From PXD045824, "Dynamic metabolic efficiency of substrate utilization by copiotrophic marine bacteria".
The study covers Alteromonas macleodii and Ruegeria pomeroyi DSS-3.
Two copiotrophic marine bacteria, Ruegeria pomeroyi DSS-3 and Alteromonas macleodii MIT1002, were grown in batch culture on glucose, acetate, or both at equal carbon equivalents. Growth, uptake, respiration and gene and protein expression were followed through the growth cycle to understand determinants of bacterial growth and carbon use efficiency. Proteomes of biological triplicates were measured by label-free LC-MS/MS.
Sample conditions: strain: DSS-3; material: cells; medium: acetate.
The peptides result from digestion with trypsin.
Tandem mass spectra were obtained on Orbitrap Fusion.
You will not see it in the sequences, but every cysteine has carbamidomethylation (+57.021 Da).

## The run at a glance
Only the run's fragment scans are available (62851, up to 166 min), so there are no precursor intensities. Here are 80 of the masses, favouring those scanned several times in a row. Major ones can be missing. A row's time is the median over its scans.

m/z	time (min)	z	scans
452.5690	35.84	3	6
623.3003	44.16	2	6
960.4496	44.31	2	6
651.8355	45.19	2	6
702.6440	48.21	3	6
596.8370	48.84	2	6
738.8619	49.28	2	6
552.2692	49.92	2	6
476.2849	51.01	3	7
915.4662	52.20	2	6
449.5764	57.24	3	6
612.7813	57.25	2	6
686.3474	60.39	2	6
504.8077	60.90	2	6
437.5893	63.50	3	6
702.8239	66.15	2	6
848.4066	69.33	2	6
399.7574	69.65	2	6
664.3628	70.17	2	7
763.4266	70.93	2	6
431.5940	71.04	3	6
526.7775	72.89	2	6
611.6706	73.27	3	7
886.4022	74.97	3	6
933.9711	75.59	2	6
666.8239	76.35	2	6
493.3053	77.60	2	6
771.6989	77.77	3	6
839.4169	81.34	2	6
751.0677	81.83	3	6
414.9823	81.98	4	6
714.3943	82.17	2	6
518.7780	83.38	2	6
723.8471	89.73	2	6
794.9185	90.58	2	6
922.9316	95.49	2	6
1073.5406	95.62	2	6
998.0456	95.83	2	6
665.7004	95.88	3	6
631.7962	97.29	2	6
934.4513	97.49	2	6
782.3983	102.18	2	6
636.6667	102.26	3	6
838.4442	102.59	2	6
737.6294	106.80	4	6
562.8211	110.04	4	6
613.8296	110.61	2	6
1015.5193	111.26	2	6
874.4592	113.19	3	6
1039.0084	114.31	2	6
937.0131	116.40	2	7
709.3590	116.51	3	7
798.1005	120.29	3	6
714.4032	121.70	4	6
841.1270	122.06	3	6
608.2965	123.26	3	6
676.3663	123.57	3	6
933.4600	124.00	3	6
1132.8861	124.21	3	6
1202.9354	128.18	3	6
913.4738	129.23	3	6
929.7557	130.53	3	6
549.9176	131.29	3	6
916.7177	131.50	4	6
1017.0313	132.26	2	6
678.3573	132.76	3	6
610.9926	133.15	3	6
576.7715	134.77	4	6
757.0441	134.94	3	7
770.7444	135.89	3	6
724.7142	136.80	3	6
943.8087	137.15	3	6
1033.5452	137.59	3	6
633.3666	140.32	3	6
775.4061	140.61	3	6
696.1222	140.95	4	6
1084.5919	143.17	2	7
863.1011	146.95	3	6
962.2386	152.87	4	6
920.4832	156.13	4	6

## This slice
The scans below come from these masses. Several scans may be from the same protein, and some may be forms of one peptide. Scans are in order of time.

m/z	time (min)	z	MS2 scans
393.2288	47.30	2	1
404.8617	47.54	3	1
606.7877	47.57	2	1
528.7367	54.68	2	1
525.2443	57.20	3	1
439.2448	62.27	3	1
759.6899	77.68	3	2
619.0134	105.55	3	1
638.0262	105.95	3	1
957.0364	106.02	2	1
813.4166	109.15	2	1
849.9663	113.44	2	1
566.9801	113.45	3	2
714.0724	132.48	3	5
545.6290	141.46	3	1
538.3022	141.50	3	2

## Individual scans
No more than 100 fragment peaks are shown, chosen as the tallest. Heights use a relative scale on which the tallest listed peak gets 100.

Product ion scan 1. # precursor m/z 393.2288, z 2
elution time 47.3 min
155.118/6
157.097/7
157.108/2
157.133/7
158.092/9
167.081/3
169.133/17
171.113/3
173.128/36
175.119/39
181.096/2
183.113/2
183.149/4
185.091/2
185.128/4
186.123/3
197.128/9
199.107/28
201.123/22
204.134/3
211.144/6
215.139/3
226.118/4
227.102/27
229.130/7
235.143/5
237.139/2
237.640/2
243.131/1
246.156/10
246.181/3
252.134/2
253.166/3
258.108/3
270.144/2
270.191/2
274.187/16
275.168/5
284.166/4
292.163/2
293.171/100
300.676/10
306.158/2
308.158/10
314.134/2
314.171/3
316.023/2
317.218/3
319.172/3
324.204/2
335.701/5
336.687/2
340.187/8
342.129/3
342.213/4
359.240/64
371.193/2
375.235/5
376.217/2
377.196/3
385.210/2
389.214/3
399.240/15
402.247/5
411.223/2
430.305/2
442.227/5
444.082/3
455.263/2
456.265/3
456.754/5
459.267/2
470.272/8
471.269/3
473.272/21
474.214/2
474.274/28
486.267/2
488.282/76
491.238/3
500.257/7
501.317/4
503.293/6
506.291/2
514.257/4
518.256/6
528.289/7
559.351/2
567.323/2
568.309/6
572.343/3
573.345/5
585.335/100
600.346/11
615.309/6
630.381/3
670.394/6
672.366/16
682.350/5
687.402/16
Sequences that fit: {"LSPELAR": "98%"}
Fragment annotation:
157.097 int(SP-CO)
157.108 y1-H2O
157.133 int(LA-CO)
158.092 y1-NH3
167.081 int(SP-H2O)
173.128 a2
175.119 y1
183.113 b2-H2O
185.091 int(SP)
185.128 int(LA)
199.107 int(PE-CO)
201.123 b2
215.139 int(EL-CO)
227.102 int(PE)
229.130 y2-NH3
243.131 int(EL)
246.156 y2
284.166 y5-H2O(2+)
293.171 y5(2+)
314.134 int(SPE)
314.171 int(ELA)
336.687 y6(2+)
340.187 int(PEL)
342.213 y3-NH3
359.240 y3
411.223 int(PELA)
470.272 y4-H2O
488.282 y4
567.323 y5-H2O
568.309 y5-NH3
585.335 y5
672.366 y6

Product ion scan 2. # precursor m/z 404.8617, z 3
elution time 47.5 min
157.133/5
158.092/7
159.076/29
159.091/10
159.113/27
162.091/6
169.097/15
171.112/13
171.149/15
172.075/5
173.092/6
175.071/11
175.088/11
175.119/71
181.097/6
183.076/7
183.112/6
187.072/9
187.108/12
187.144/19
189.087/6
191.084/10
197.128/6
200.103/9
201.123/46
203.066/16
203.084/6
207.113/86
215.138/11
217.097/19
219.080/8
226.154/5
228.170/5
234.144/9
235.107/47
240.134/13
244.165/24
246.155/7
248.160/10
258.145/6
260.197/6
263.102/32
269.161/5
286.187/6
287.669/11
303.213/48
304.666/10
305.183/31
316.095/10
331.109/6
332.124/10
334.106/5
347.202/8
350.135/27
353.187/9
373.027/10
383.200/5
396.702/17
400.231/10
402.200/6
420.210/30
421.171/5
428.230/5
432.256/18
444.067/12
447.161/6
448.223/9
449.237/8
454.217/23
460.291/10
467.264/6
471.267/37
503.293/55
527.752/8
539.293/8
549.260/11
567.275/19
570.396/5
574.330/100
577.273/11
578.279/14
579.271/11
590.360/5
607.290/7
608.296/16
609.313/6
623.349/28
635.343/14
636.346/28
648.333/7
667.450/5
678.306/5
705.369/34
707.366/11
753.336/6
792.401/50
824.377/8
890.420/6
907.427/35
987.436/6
Sequences that fit: {"ASFDSMAAEKR": "99%"}
Fragment annotation:
158.092 y1-NH3
159.076 b2
175.119 y1
286.187 y2-NH3
287.669 y5(2+)
303.213 y2
316.095 int(DSM-H2O)
332.124 int(SFD-H2O)
334.106 int(DSM)
350.135 int(SFD)
353.187 y6(2+)
396.702 y7(2+)
421.171 b4
432.256 y3
454.217 y8(2+)
503.293 y4
527.752 y9(2+)
574.330 y5
705.369 y6
792.401 y7
907.427 y8

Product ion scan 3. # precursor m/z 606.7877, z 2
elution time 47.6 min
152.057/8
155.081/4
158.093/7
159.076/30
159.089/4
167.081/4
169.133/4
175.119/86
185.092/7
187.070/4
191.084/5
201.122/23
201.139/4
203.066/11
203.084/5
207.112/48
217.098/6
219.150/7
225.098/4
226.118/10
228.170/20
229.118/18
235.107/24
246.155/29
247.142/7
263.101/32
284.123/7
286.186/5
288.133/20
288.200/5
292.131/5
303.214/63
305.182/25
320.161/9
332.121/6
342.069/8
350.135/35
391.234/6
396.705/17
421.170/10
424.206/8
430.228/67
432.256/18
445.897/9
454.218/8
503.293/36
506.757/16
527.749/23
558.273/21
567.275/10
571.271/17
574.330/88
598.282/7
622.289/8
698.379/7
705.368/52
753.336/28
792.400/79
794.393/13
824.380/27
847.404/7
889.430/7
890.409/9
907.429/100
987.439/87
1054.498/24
The same neutral mass as scan 2, at another charge and at about the same time. Recurring here: that scan's y4, y5, y6, y7, y7(2+), y8, y8(2+) and y9(2+).
Sequences that fit: {"ASFDSMAAEKR": "99%"}
Fragment annotation:
158.093 y1-NH3
159.076 b2
175.119 y1
203.066 int(DS)
203.084 int(MA)
207.112 int(SF-CO)
217.098 int(SF-H2O)
235.107 int(SF)
263.101 int(FD)
286.186 y2-NH3
288.133 b3-H2O
303.214 y2
332.121 int(SFD-H2O)
350.135 int(SFD)
396.705 y7(2+)
421.170 b4
432.256 y3
454.218 y8(2+)
503.293 y4
527.749 y9(2+)
571.271 y10(2+)
574.330 y5
705.368 y6
792.400 y7
890.409 y8-NH3
907.429 y8
1054.498 y9

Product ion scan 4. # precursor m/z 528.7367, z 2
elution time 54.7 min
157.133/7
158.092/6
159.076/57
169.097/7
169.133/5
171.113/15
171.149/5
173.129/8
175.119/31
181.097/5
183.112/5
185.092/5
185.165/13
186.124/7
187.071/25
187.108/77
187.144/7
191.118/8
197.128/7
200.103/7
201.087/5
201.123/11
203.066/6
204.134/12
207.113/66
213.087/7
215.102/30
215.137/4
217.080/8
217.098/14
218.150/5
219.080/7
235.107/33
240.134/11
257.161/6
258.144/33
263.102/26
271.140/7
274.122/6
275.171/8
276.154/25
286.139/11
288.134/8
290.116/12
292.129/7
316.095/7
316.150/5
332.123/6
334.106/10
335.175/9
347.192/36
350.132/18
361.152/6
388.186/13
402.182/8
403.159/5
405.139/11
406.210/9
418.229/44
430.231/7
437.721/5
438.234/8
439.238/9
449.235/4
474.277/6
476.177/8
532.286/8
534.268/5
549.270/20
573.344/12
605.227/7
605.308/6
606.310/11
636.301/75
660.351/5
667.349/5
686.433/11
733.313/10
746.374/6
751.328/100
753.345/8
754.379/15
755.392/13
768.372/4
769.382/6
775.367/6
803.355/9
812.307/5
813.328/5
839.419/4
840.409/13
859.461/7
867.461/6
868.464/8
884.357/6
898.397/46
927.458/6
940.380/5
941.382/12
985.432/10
Against scan 3, the neutral mass is about 156.10 Da lighter. The peaks in common include scan 3's b2. Moved by the same mass: that scan's y3 to 276.154 (y2 here), y4 to 347.192 (y3 here), y5 to 418.229 (y4 here), y6 to 549.270 (y5 here), y7 to 636.301 (y6 here).
Sequences that fit: {"ASFDSMAAEK": "99%"}
Fragment annotation:
159.076 b2
258.144 y2-H2O
274.122 int(MAA)
276.154 y2
288.134 b3-H2O
290.116 int(SMA)
316.095 int(DSM-H2O)
332.123 int(SFD-H2O)
334.106 int(DSM)
347.192 y3
350.132 int(SFD)
361.152 int(SMAA)
403.159 b4-H2O
418.229 y4
549.270 y5
636.301 y6
733.313 y7-H2O
751.328 y7
898.397 y8
985.432 y9

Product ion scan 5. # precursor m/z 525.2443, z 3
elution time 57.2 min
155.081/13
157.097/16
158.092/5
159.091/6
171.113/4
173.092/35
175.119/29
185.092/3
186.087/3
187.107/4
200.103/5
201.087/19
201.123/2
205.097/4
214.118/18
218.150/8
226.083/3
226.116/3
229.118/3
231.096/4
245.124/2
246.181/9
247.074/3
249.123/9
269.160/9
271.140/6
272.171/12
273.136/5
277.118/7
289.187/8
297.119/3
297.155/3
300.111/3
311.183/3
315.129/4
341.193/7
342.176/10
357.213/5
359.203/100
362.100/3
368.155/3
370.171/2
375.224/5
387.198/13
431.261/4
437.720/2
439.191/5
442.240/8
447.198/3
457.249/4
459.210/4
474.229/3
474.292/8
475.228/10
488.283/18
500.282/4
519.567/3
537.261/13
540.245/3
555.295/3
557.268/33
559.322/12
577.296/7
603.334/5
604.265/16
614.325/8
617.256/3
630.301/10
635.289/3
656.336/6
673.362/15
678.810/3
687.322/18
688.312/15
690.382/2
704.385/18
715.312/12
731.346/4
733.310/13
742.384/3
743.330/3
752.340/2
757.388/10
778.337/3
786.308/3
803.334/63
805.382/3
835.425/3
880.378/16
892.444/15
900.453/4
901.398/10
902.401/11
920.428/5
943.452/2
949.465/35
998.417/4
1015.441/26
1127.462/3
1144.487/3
Sequences that fit: {"AENWCRPSVDPSR": "99%"}
Fragment annotation:
158.092 y1-NH3
159.091 Imm-W
173.092 a2
175.119 y1
201.087 b2
245.124 y2-NH3
297.119 b3-H2O
315.129 b3
341.193 y3-H2O
342.176 y3-NH3
359.203 y3
457.249 y8(2+)
474.229 y4
519.567 precursor-NH3(3+)
537.261 y9(2+)
617.256 int(NWCR)
630.301 y10(2+)
678.810 y11-NH3(2+)
687.322 y11(2+)
743.330 y12-NH3(2+)
757.388 y7
Looks chimeric with: VGGMTEVEVK, charge 2, m/z 524.77; its peaks: b2 157.097, b3 214.118, y2 246.181, y3 375.224, y4 474.292, y5 603.334, y6 704.385, y7 835.425, y8 892.444, y9 949.465

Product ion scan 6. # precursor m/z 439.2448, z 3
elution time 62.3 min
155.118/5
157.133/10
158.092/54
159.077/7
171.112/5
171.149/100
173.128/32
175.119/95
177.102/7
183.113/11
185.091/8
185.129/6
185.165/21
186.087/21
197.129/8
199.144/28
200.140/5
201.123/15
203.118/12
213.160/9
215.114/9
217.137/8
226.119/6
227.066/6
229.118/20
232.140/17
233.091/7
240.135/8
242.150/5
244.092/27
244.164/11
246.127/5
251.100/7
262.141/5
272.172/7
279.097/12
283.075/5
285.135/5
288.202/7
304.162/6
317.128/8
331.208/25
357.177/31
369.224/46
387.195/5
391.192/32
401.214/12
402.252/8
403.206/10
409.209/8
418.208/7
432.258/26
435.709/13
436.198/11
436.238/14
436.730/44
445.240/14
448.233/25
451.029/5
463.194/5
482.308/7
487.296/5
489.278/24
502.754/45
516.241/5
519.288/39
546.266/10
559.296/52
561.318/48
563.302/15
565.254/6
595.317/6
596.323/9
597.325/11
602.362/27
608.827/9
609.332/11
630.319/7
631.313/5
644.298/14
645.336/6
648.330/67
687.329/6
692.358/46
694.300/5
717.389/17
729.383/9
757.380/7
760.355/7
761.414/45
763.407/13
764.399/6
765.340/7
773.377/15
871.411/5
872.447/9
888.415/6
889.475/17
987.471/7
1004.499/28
Sequences that fit: {"VVLDQLEKSER": "99%"}
Fragment annotation:
158.092 y1-NH3
171.149 a2
175.119 y1
185.165 int(VL-CO)
199.144 b2
201.123 int(LD-CO)
213.160 int(VL)
229.118 int(LD)
242.150 int(QL)
244.092 int(DQ)
304.162 y2
357.177 int(LDQ)
391.192 y3
436.238 y7-H2O(2+)
436.730 y7-NH3(2+)
445.240 y7(2+)
502.754 y8(2+)
519.288 y4
559.296 y9(2+)
608.827 y10(2+)
609.332 y10(2+) iso1
630.319 y5-H2O
648.330 y5
761.414 y6
872.447 y7-NH3
889.475 y7
987.471 y8-NH3
1004.499 y8
Looks chimeric with: NAMICIR, charge 2, m/z 439.22; its peaks: b2 186.087, y2 288.202, b3 317.128, y3 448.233, y4 561.318, y5 692.358

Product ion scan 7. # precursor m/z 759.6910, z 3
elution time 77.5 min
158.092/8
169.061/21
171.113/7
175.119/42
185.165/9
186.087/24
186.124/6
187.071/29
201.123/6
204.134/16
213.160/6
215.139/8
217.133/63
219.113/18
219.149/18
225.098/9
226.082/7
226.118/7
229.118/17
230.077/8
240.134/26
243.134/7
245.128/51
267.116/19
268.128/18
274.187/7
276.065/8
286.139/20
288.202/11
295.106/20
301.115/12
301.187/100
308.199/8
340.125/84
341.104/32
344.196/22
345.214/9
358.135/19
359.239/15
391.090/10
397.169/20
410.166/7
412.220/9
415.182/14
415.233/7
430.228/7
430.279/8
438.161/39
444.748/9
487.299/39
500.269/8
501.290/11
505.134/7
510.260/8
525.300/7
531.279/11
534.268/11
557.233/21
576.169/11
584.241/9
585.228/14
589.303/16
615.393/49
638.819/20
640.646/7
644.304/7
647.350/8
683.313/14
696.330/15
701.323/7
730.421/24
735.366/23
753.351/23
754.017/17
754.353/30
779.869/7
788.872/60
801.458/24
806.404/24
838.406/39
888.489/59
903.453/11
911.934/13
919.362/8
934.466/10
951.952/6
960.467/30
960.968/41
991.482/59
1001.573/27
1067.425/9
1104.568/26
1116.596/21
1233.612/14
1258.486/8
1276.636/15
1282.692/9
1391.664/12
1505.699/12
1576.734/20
Sequences that fit: {"QGGDPFVANDCDLSADKGAAIR": "99%"}
Fragment annotation:
158.092 a2
169.061 b2-NH3
171.113 int(VA)
175.119 y1
186.087 b2
186.124 int(KG)
187.071 int(AD)
201.123 int(LS)
217.133 int(PF-CO)
225.098 b3-H2O
226.082 b3-NH3
229.118 int(DL)
230.077 int(ND)
245.128 int(PF)
276.065 int(DC)
288.202 y2
301.115 int(AND)
308.199 y6(2+)
340.125 b4-H2O
341.104 b4-NH3
344.196 int(PFV)
358.135 b4
359.239 y3
391.090 int(DCD)
415.233 int(PFVA)
430.279 y4
438.161 b5-NH3
444.748 y9(2+)
487.299 y5
501.290 y10(2+)
505.134 int(NDCD)
584.241 b6-H2O
585.228 b6-NH3
615.393 y6
638.819 y12(2+)
644.304 int(PFVAND)
683.313 b7-H2O
696.330 y13(2+)
701.323 b7
730.421 y7
753.351 y14(2+)
754.017 precursor-NH3(3+)
754.353 b8-H2O
779.869 y15-H2O(2+)
788.872 y15(2+)
801.458 y8
838.406 y16(2+)
888.489 y9
911.934 y17(2+)
951.952 y18-NH3(2+)
960.467 y18(2+)
960.968 y18(2+) iso1
1001.573 y10
1116.596 y11
1258.486 b12-H2O
1276.636 y12
1391.664 y13
1505.699 y14
1576.734 y15

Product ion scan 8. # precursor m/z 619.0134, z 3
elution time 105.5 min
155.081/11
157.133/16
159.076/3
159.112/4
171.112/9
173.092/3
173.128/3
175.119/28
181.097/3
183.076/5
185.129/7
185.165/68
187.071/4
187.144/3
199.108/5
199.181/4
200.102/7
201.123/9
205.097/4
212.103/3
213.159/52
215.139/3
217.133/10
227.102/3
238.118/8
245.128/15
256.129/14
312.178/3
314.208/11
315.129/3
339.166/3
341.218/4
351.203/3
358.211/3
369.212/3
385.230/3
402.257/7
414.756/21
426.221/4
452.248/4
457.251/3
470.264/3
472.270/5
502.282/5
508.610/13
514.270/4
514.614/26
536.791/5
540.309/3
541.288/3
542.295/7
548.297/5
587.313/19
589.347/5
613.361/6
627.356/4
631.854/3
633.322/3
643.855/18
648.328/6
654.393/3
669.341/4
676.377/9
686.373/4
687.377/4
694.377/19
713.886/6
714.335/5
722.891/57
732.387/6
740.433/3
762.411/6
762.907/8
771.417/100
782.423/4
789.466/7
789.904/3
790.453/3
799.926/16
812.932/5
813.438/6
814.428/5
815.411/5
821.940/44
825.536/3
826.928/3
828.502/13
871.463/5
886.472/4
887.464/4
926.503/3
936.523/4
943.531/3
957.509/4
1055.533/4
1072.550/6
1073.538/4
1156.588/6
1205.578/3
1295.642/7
Sequences that fit: {"LVTPGTLTEDALLEARR": "99%"}
Fragment annotation:
155.081 int(PG)
157.133 int(AL-CO)
159.076 int(GT)
171.112 int(TP-CO)
173.128 int(VT-CO)
175.119 y1
181.097 int(TP-H2O)
185.129 int(AL)
185.165 a2
187.071 int(DA)
187.144 int(TL-CO)
199.108 int(TP)
201.123 int(VT)
213.159 b2
215.139 int(TL)
238.118 int(TPG-H2O)
256.129 int(TPG)
314.208 b3
369.212 int(PGTL)
385.230 y3-NH3
402.257 y3
414.756 y7(2+)
470.264 int(PGTLT)
472.270 y8(2+)
514.270 y4-NH3
514.614 y14(3+)
536.791 y9(2+)
548.297 y15(3+)
587.313 y10(2+)
627.356 y5-NH3
643.855 y11(2+)
694.377 y12(2+)
713.886 y13-H2O(2+)
722.891 y13(2+)
740.433 y6-NH3
762.411 y14-H2O(2+)
762.907 y14-NH3(2+)
771.417 y14(2+)
812.932 y15-H2O(2+)
813.438 y15-H2O(2+) iso1
821.940 y15(2+)
828.502 y7
926.503 y8-NH3
943.531 y8
1156.588 y10-NH3
Looks chimeric with: AGATFISPFIGR, charge 2, m/z 618.84; its peaks: b3 200.102, y5 589.347, y6 676.377, y7 789.466, y8 936.523

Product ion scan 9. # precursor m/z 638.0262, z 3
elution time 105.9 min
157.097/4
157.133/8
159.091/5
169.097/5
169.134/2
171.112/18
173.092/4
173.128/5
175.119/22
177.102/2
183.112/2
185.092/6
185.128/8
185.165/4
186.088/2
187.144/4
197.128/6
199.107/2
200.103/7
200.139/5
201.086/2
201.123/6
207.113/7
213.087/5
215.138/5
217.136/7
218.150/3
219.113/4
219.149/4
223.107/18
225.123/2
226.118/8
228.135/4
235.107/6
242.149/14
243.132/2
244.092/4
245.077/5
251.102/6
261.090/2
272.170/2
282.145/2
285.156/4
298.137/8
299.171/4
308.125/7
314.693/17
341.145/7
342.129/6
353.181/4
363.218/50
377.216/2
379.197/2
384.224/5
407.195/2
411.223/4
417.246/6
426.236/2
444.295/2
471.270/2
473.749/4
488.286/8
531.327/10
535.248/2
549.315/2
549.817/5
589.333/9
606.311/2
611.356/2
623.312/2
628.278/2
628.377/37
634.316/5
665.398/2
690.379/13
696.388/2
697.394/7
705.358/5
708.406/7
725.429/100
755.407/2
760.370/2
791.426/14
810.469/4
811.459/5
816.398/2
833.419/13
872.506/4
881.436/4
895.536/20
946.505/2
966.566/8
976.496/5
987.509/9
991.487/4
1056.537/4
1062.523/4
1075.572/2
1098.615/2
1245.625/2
Sequences that fit: {"SYGVQVAQLAGLPPSVVAR": "99%"}
Fragment annotation:
157.097 int(GV)
157.133 int(LA-CO)
175.119 y1
185.092 int(PS)
185.128 int(LA)
200.103 int(AQ)
200.139 int(VQ-CO)
223.107 a2
228.135 int(VQ)
251.102 b2
282.145 int(PPS)
285.156 int(GVQ)
299.171 int(QVA)
308.125 b3
314.693 y6(2+)
363.218 y7(2+)
379.197 a4
384.224 int(GVQV)
407.195 b4
444.295 y4
531.327 y5
535.248 b5
611.356 y6-NH3
628.377 y6
634.316 b6
705.358 b7
708.406 y7-NH3
725.429 y7
816.398 b8-NH3
833.419 b8
895.536 y9
946.505 b9
966.566 y10
1056.537 b11-H2O
Looks chimeric with: GLAYMEPDELTTTALER, charge 3, m/z 637.31; its peaks: b2 171.112, b3 242.149, y3 417.246, y4 488.286, y5 589.333, y6 690.379, y7 791.426, y11 1245.625

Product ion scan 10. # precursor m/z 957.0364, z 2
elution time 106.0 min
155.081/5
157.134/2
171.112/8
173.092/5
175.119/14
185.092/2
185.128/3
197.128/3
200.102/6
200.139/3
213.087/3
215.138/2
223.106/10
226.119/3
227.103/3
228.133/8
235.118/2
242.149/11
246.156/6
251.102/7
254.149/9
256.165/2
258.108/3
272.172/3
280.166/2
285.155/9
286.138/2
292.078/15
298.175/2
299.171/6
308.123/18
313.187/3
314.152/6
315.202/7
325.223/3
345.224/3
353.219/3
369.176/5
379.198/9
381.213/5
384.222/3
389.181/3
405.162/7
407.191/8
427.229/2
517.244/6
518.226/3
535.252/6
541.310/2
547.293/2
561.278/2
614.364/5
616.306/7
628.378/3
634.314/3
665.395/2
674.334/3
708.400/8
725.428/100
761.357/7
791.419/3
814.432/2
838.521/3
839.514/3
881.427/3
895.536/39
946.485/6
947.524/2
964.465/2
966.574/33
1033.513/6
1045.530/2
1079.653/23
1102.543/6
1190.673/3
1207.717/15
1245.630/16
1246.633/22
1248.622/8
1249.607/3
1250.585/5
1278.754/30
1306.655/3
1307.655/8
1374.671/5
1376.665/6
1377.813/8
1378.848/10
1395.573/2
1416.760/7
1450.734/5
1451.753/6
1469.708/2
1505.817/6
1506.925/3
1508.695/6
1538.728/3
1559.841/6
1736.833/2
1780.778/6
Sequences that fit: {"SYGVQVAQLAGLPPSVVAR at M+1": "99%"}
Fragment annotation:
157.134 int(LA-CO)
171.112 int(VA)
175.119 y1
185.092 int(PS)
185.128 int(LA)
200.102 int(AQ)
200.139 int(VQ-CO)
223.106 a2
228.133 int(VQ)
242.149 int(QL)
246.156 y2
251.102 b2
285.155 int(GVQ)
299.171 int(QVA)
308.123 b3
313.187 int(AQL)
345.224 y3
379.198 a4
381.213 int(PPSV)
384.222 int(GVQV)
389.181 b4-H2O
407.191 b4
427.229 int(QVAQ)
517.244 b5-H2O
518.226 b5-NH3
535.252 b5
616.306 b6-H2O
628.378 y6
634.314 b6
708.400 y7-NH3
725.428 y7
838.521 y8
895.536 y9
946.485 b9
947.524 precursor-H2O(2+)
966.574 y10
1079.653 y11
1190.673 y12-NH3
1207.717 y12
1278.754 y13
1377.813 y14
1451.753 b15-NH3

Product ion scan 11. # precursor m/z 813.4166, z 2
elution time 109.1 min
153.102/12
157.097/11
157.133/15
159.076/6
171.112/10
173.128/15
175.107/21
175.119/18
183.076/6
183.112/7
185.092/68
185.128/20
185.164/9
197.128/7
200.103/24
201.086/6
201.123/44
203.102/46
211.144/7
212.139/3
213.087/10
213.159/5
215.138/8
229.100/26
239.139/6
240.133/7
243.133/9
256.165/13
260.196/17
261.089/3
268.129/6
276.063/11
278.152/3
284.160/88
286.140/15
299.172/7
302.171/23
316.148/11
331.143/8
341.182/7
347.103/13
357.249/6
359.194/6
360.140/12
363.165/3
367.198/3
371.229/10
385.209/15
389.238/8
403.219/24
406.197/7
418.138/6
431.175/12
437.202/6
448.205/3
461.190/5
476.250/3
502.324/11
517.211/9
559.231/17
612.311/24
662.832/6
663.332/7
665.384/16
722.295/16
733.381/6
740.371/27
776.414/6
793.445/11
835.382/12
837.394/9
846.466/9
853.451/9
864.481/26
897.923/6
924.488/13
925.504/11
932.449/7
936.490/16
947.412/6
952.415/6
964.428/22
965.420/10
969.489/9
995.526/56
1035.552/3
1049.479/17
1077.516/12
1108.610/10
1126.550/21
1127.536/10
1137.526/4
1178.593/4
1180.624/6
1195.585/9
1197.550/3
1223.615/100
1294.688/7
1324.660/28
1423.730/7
Sequences that fit: {"TTVTPMMAQYLEIK": "99%"}
Fragment annotation:
173.128 int(TV-CO)
175.107 a2
183.112 int(TV-H2O)
185.092 b2-H2O
200.103 int(AQ)
201.123 int(TV)
203.102 b2
215.138 int(LE-CO)
229.100 int(PM)
243.133 int(LE)
260.196 y2
284.160 b3-H2O
302.171 b3
331.143 int(MAQ)
360.140 int(PMM)
363.165 int(AQY)
371.229 y3-H2O
385.209 b4-H2O
389.238 y3
403.219 b4
406.197 int(YLE)
431.175 int(PMMA)
461.190 int(TPMM)
476.250 int(AQYL)
502.324 y4
612.311 y10(2+)
662.832 y11(2+)
663.332 y11(2+) iso1
665.384 y5
722.295 int(PMMAQY)
776.414 y6-NH3
793.445 y6
846.466 y7-H2O
864.481 y7
995.526 y8
1223.615 y10
1324.660 y11
1423.730 y12

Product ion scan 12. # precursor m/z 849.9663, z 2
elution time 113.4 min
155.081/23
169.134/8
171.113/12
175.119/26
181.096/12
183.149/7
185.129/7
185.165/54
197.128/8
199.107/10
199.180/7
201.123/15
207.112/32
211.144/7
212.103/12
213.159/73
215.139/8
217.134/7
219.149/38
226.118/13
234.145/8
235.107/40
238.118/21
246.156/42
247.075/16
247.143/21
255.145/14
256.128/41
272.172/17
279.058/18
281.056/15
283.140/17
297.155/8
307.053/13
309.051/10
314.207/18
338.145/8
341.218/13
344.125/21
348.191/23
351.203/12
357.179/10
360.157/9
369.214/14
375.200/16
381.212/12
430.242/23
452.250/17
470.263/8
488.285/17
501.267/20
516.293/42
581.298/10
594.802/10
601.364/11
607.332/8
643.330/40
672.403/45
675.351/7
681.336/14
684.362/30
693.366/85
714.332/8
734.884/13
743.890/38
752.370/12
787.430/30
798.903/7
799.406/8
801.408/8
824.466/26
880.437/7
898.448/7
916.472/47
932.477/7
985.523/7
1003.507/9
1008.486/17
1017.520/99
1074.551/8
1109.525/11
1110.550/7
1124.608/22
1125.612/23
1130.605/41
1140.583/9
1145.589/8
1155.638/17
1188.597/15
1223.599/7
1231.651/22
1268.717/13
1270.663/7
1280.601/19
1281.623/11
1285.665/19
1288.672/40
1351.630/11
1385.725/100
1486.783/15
Relative to scan 8, the neutral mass is about 156.10 Da lighter. Shared peaks include scan 8's b2, b3 and y1. Shifted by that mass, divided by the ion's charge: that scan's y3 to 246.156 (y2 here), y7 to 672.403 (y6 here), y8 to 787.430 (y7 here), y14(2+) to 693.366 (y13(2+) here), y15(2+) to 743.890 (y14(2+) here).
Sequences that fit: {"LVTPGTLTEDALLEAR": "99%"}
Fragment annotation:
155.081 int(PG)
171.113 int(TP-CO)
175.119 y1
181.096 int(TP-H2O)
185.129 int(AL)
185.165 a2
197.128 int(TL-H2O)
199.107 int(TP)
201.123 int(VT)
213.159 b2
215.139 int(TL)
238.118 int(TPG-H2O)
246.156 y2
256.128 int(TPG)
314.207 b3
357.179 int(TPGT)
369.214 int(PGTL)
375.200 y3
470.263 int(PGTLT)
488.285 y4
601.364 y5
672.403 y6
684.362 y13-H2O(2+)
693.366 y13(2+)
734.884 y14-H2O(2+)
743.890 y14(2+)
787.430 y7
916.472 y8
1017.520 y9
1130.605 y10
1231.651 y11
1270.663 y12-H2O
1288.672 y12
1385.725 y13
1486.783 y14

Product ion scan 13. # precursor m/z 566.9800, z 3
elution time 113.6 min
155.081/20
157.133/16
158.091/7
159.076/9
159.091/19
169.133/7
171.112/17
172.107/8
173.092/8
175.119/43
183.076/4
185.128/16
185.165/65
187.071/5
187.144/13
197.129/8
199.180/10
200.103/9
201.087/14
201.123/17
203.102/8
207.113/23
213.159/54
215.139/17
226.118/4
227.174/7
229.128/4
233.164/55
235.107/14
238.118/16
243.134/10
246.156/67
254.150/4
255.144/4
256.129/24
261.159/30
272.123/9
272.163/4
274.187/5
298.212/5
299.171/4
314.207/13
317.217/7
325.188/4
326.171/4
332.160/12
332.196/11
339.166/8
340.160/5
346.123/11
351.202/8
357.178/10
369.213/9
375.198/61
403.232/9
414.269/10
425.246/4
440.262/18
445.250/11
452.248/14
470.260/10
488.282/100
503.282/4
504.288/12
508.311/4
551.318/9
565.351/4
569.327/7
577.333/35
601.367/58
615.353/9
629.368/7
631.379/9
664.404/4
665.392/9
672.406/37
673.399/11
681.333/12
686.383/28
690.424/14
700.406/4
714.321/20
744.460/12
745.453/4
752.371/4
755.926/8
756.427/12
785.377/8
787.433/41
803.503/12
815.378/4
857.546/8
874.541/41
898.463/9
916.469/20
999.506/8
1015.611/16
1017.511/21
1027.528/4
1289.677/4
Same neutral mass as scan 12, in a different charge state and at about the same time. Shared peaks include scan 12's y2, y3, y4, y5, y6, y7, y8 and y9.
Sequences that fit: {"LVTPGTLTEDALLEAR": "99%"}
Fragment annotation:
155.081 int(PG)
157.133 int(AL-CO)
158.091 y1-NH3
159.076 int(GT)
173.092 int(EA-CO)
175.119 y1
183.076 int(EA-H2O)
185.128 int(AL)
185.165 a2
187.071 int(DA)
187.144 int(TL-CO)
197.129 int(TL-H2O)
199.180 int(LL-CO)
201.087 int(EA)
201.123 int(VT)
213.159 b2
215.139 int(TL)
227.174 int(LL)
229.128 y2-NH3
238.118 int(TPG-H2O)
243.134 int(LE)
246.156 y2
254.150 int(GTL-H2O)
256.129 int(TPG)
272.163 int(GTL)
298.212 int(ALL)
314.207 b3
346.123 int(TED)
357.178 int(TPGT)
369.213 int(PGTL)
375.198 y3
470.260 int(PGTLT)
488.282 y4
551.318 b6-H2O
569.327 b6
601.367 y5
664.404 b7-H2O
672.406 y6
787.433 y7
898.463 y8-H2O
916.469 y8
999.506 y9-H2O
1017.511 y9
1027.528 b10
Looks chimeric with: FLALLPYAVK, charge 2, m/z 567.85; its peaks: b2 261.159, y3 317.217, b3 332.196, y5 577.333, y7 803.503, y8 874.541

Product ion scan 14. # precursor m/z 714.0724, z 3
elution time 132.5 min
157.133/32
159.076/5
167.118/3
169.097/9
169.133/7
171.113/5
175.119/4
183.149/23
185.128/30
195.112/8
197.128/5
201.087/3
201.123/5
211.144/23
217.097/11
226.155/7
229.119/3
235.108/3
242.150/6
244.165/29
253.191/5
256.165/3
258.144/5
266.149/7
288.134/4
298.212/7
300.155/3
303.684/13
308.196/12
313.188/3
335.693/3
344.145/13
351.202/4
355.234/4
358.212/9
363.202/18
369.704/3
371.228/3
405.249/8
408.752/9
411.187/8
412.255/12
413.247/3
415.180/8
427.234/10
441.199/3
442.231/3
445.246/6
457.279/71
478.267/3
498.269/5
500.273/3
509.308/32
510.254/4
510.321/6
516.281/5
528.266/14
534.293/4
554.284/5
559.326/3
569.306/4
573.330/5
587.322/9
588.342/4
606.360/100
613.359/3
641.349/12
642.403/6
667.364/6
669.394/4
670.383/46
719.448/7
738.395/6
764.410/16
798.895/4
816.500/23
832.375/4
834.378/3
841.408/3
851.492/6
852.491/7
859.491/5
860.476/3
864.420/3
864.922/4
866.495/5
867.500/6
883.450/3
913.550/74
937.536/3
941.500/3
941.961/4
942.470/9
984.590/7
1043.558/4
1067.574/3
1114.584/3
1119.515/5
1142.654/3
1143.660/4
Sequences that fit: {"ALIDDLPLFSAAPPLPPPAPK": "99%"}
Fragment annotation:
157.133 a2
159.076 int(SA)
167.118 b2-H2O
169.097 int(AP)
183.149 int(LP-CO)
185.128 b2
195.112 int(PP)
201.123 int(ID-CO)
211.144 int(LP)
217.097 int(FS-H2O)
226.155 y2-H2O
229.119 int(ID)
235.108 int(FS)
244.165 y2
266.149 int(APP)
298.212 b3
303.684 y6(2+)
308.196 int(PPL)
344.145 int(IDD)
358.212 int(PLF)
363.202 int(PPPA)
405.249 int(PPLP)
408.752 y8(2+)
412.255 y4
441.199 int(DDLP)
445.246 int(PLFS)
457.279 y9(2+)
500.273 a5
509.308 y5
510.254 b5-H2O
516.281 int(PLFSA)
528.266 b5
587.322 int(PLFSAA)
606.360 y6
613.359 a6
641.349 b6
719.448 y7
816.500 y8
851.492 b8
913.550 y9
984.590 y10
1067.574 b10-H2O
1142.654 y12
1143.660 y12 iso1

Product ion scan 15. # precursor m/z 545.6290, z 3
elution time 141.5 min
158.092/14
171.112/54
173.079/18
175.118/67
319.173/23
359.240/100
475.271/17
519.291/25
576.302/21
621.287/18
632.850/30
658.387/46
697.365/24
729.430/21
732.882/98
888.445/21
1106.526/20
Sequences that fit: {"GLAELDLATALADLAR, carrying a sodium ion in place of a proton (+21.982 Da) at an undetermined site": "90%"}
Fragment annotation:
158.092 y1-NH3
171.112 b2
175.118 y1
359.240 y3
576.302 y11(2+)
621.287 b6
632.850 y12(2+)
658.387 y6
697.365 y13(2+)
729.430 y7
732.882 y14(2+)
888.445 b9-H2O

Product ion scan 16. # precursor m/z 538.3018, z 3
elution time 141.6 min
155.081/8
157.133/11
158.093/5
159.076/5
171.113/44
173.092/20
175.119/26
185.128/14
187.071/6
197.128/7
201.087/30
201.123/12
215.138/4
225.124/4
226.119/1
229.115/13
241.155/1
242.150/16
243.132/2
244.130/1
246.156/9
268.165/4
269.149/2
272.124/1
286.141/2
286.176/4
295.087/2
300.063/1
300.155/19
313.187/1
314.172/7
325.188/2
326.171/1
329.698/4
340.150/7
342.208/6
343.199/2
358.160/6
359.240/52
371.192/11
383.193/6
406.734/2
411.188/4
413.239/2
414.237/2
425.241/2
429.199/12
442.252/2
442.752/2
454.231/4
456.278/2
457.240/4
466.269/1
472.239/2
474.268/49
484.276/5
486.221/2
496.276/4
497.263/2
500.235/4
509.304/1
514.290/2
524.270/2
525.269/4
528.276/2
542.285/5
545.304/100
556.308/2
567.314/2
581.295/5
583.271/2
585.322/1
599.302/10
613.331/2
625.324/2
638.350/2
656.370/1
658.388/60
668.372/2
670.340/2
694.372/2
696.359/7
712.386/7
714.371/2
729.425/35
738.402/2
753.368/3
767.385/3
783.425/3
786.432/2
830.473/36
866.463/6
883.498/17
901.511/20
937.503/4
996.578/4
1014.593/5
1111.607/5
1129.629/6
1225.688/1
Against scan 15, the neutral mass is about 21.98 Da lighter. The peaks in common include that scan's b2, y1, y3, y6 and y7. Shifted by that mass: that scan's b6 to 599.302.
Sequences that fit: {"GLAELDLATALADLAR": "99%"}
Fragment annotation:
155.081 int(AT-H2O)
157.133 int(LA-CO)
158.093 y1-NH3
159.076 int(AD-CO)
171.113 b2
173.092 int(AT)
175.119 y1
185.128 int(LA)
187.071 int(AD)
201.087 int(AE)
215.138 int(EL-CO)
225.124 int(EL-H2O)
226.119 int(ATA-H2O)
242.150 b3
243.132 int(EL)
244.130 int(ATA)
246.156 y2
268.165 int(LAT-H2O)
286.176 int(LAT)
300.155 int(DLA)
314.172 int(LAE)
329.698 y6(2+)
340.150 int(ELD-H2O)
343.199 a4
358.160 int(ELD)
359.240 y3
371.192 b4
406.734 y8-H2O(2+)
413.239 int(LDLA)
429.199 int(AELD)
442.252 y9-H2O(2+)
442.752 y9-H2O(2+) iso1
456.278 a5
457.240 y4-NH3
466.269 b5-H2O
474.268 y4
484.276 b5
528.276 y5-NH3
545.304 y5
556.308 y11-H2O(2+)
581.295 b6-H2O
599.302 b6
658.388 y6
694.372 b7-H2O
712.386 b7
729.425 y7
783.425 b8
830.473 y8
866.463 b9-H2O
883.498 y9-H2O
901.511 y9
937.503 b10-H2O
996.578 y10-H2O
1014.593 y10
1111.607 y11-H2O
1129.629 y11
1225.688 y12-NH3

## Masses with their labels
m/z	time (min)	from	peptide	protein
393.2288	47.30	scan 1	LSPELAR	mutS
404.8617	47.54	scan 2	ASFDSMAAEKR	mutS
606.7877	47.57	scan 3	ASFDSMAAEKR	mutS
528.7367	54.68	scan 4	ASFDSMAAEK	mutS
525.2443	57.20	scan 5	AENWCRPSVDPSR	mutS
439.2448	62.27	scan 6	VVLDQLEKSER	mutS
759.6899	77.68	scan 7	QGGDPFVANDCDLSADKGAAIR	mutS
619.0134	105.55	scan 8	LVTPGTLTEDALLEARR	mutS
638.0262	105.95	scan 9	SYGVQVAQLAGLPPSVVAR	mutS
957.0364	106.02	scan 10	SYGVQVAQLAGLPPSVVAR at M+1	mutS
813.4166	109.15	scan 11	TTVTPMMAQYLEIK	mutS
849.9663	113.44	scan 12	LVTPGTLTEDALLEAR	mutS
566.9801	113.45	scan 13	LVTPGTLTEDALLEAR	mutS
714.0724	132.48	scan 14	ALIDDLPLFSAAPPLPPPAPK	mutS
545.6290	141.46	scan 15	GLAELDLATALADLAR plus a sodium ion in place of a proton (+21.982 Da), site not determined	mutS
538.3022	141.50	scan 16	GLAELDLATALADLAR	mutS

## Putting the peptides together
- Scans 1, 2, 3, 4, 5, 6, 7, 8, 9, 10, 11, 12, 13, 14, 15 and 16: 12 peptides of DNA mismatch repair protein MutS (mutS, Q5LWH0). These scans cover residues 2-15, 112-128, 164-170, 204-214, 558-586, 605-626, 786-804, 807-817 and 824-844 of its 877 residues.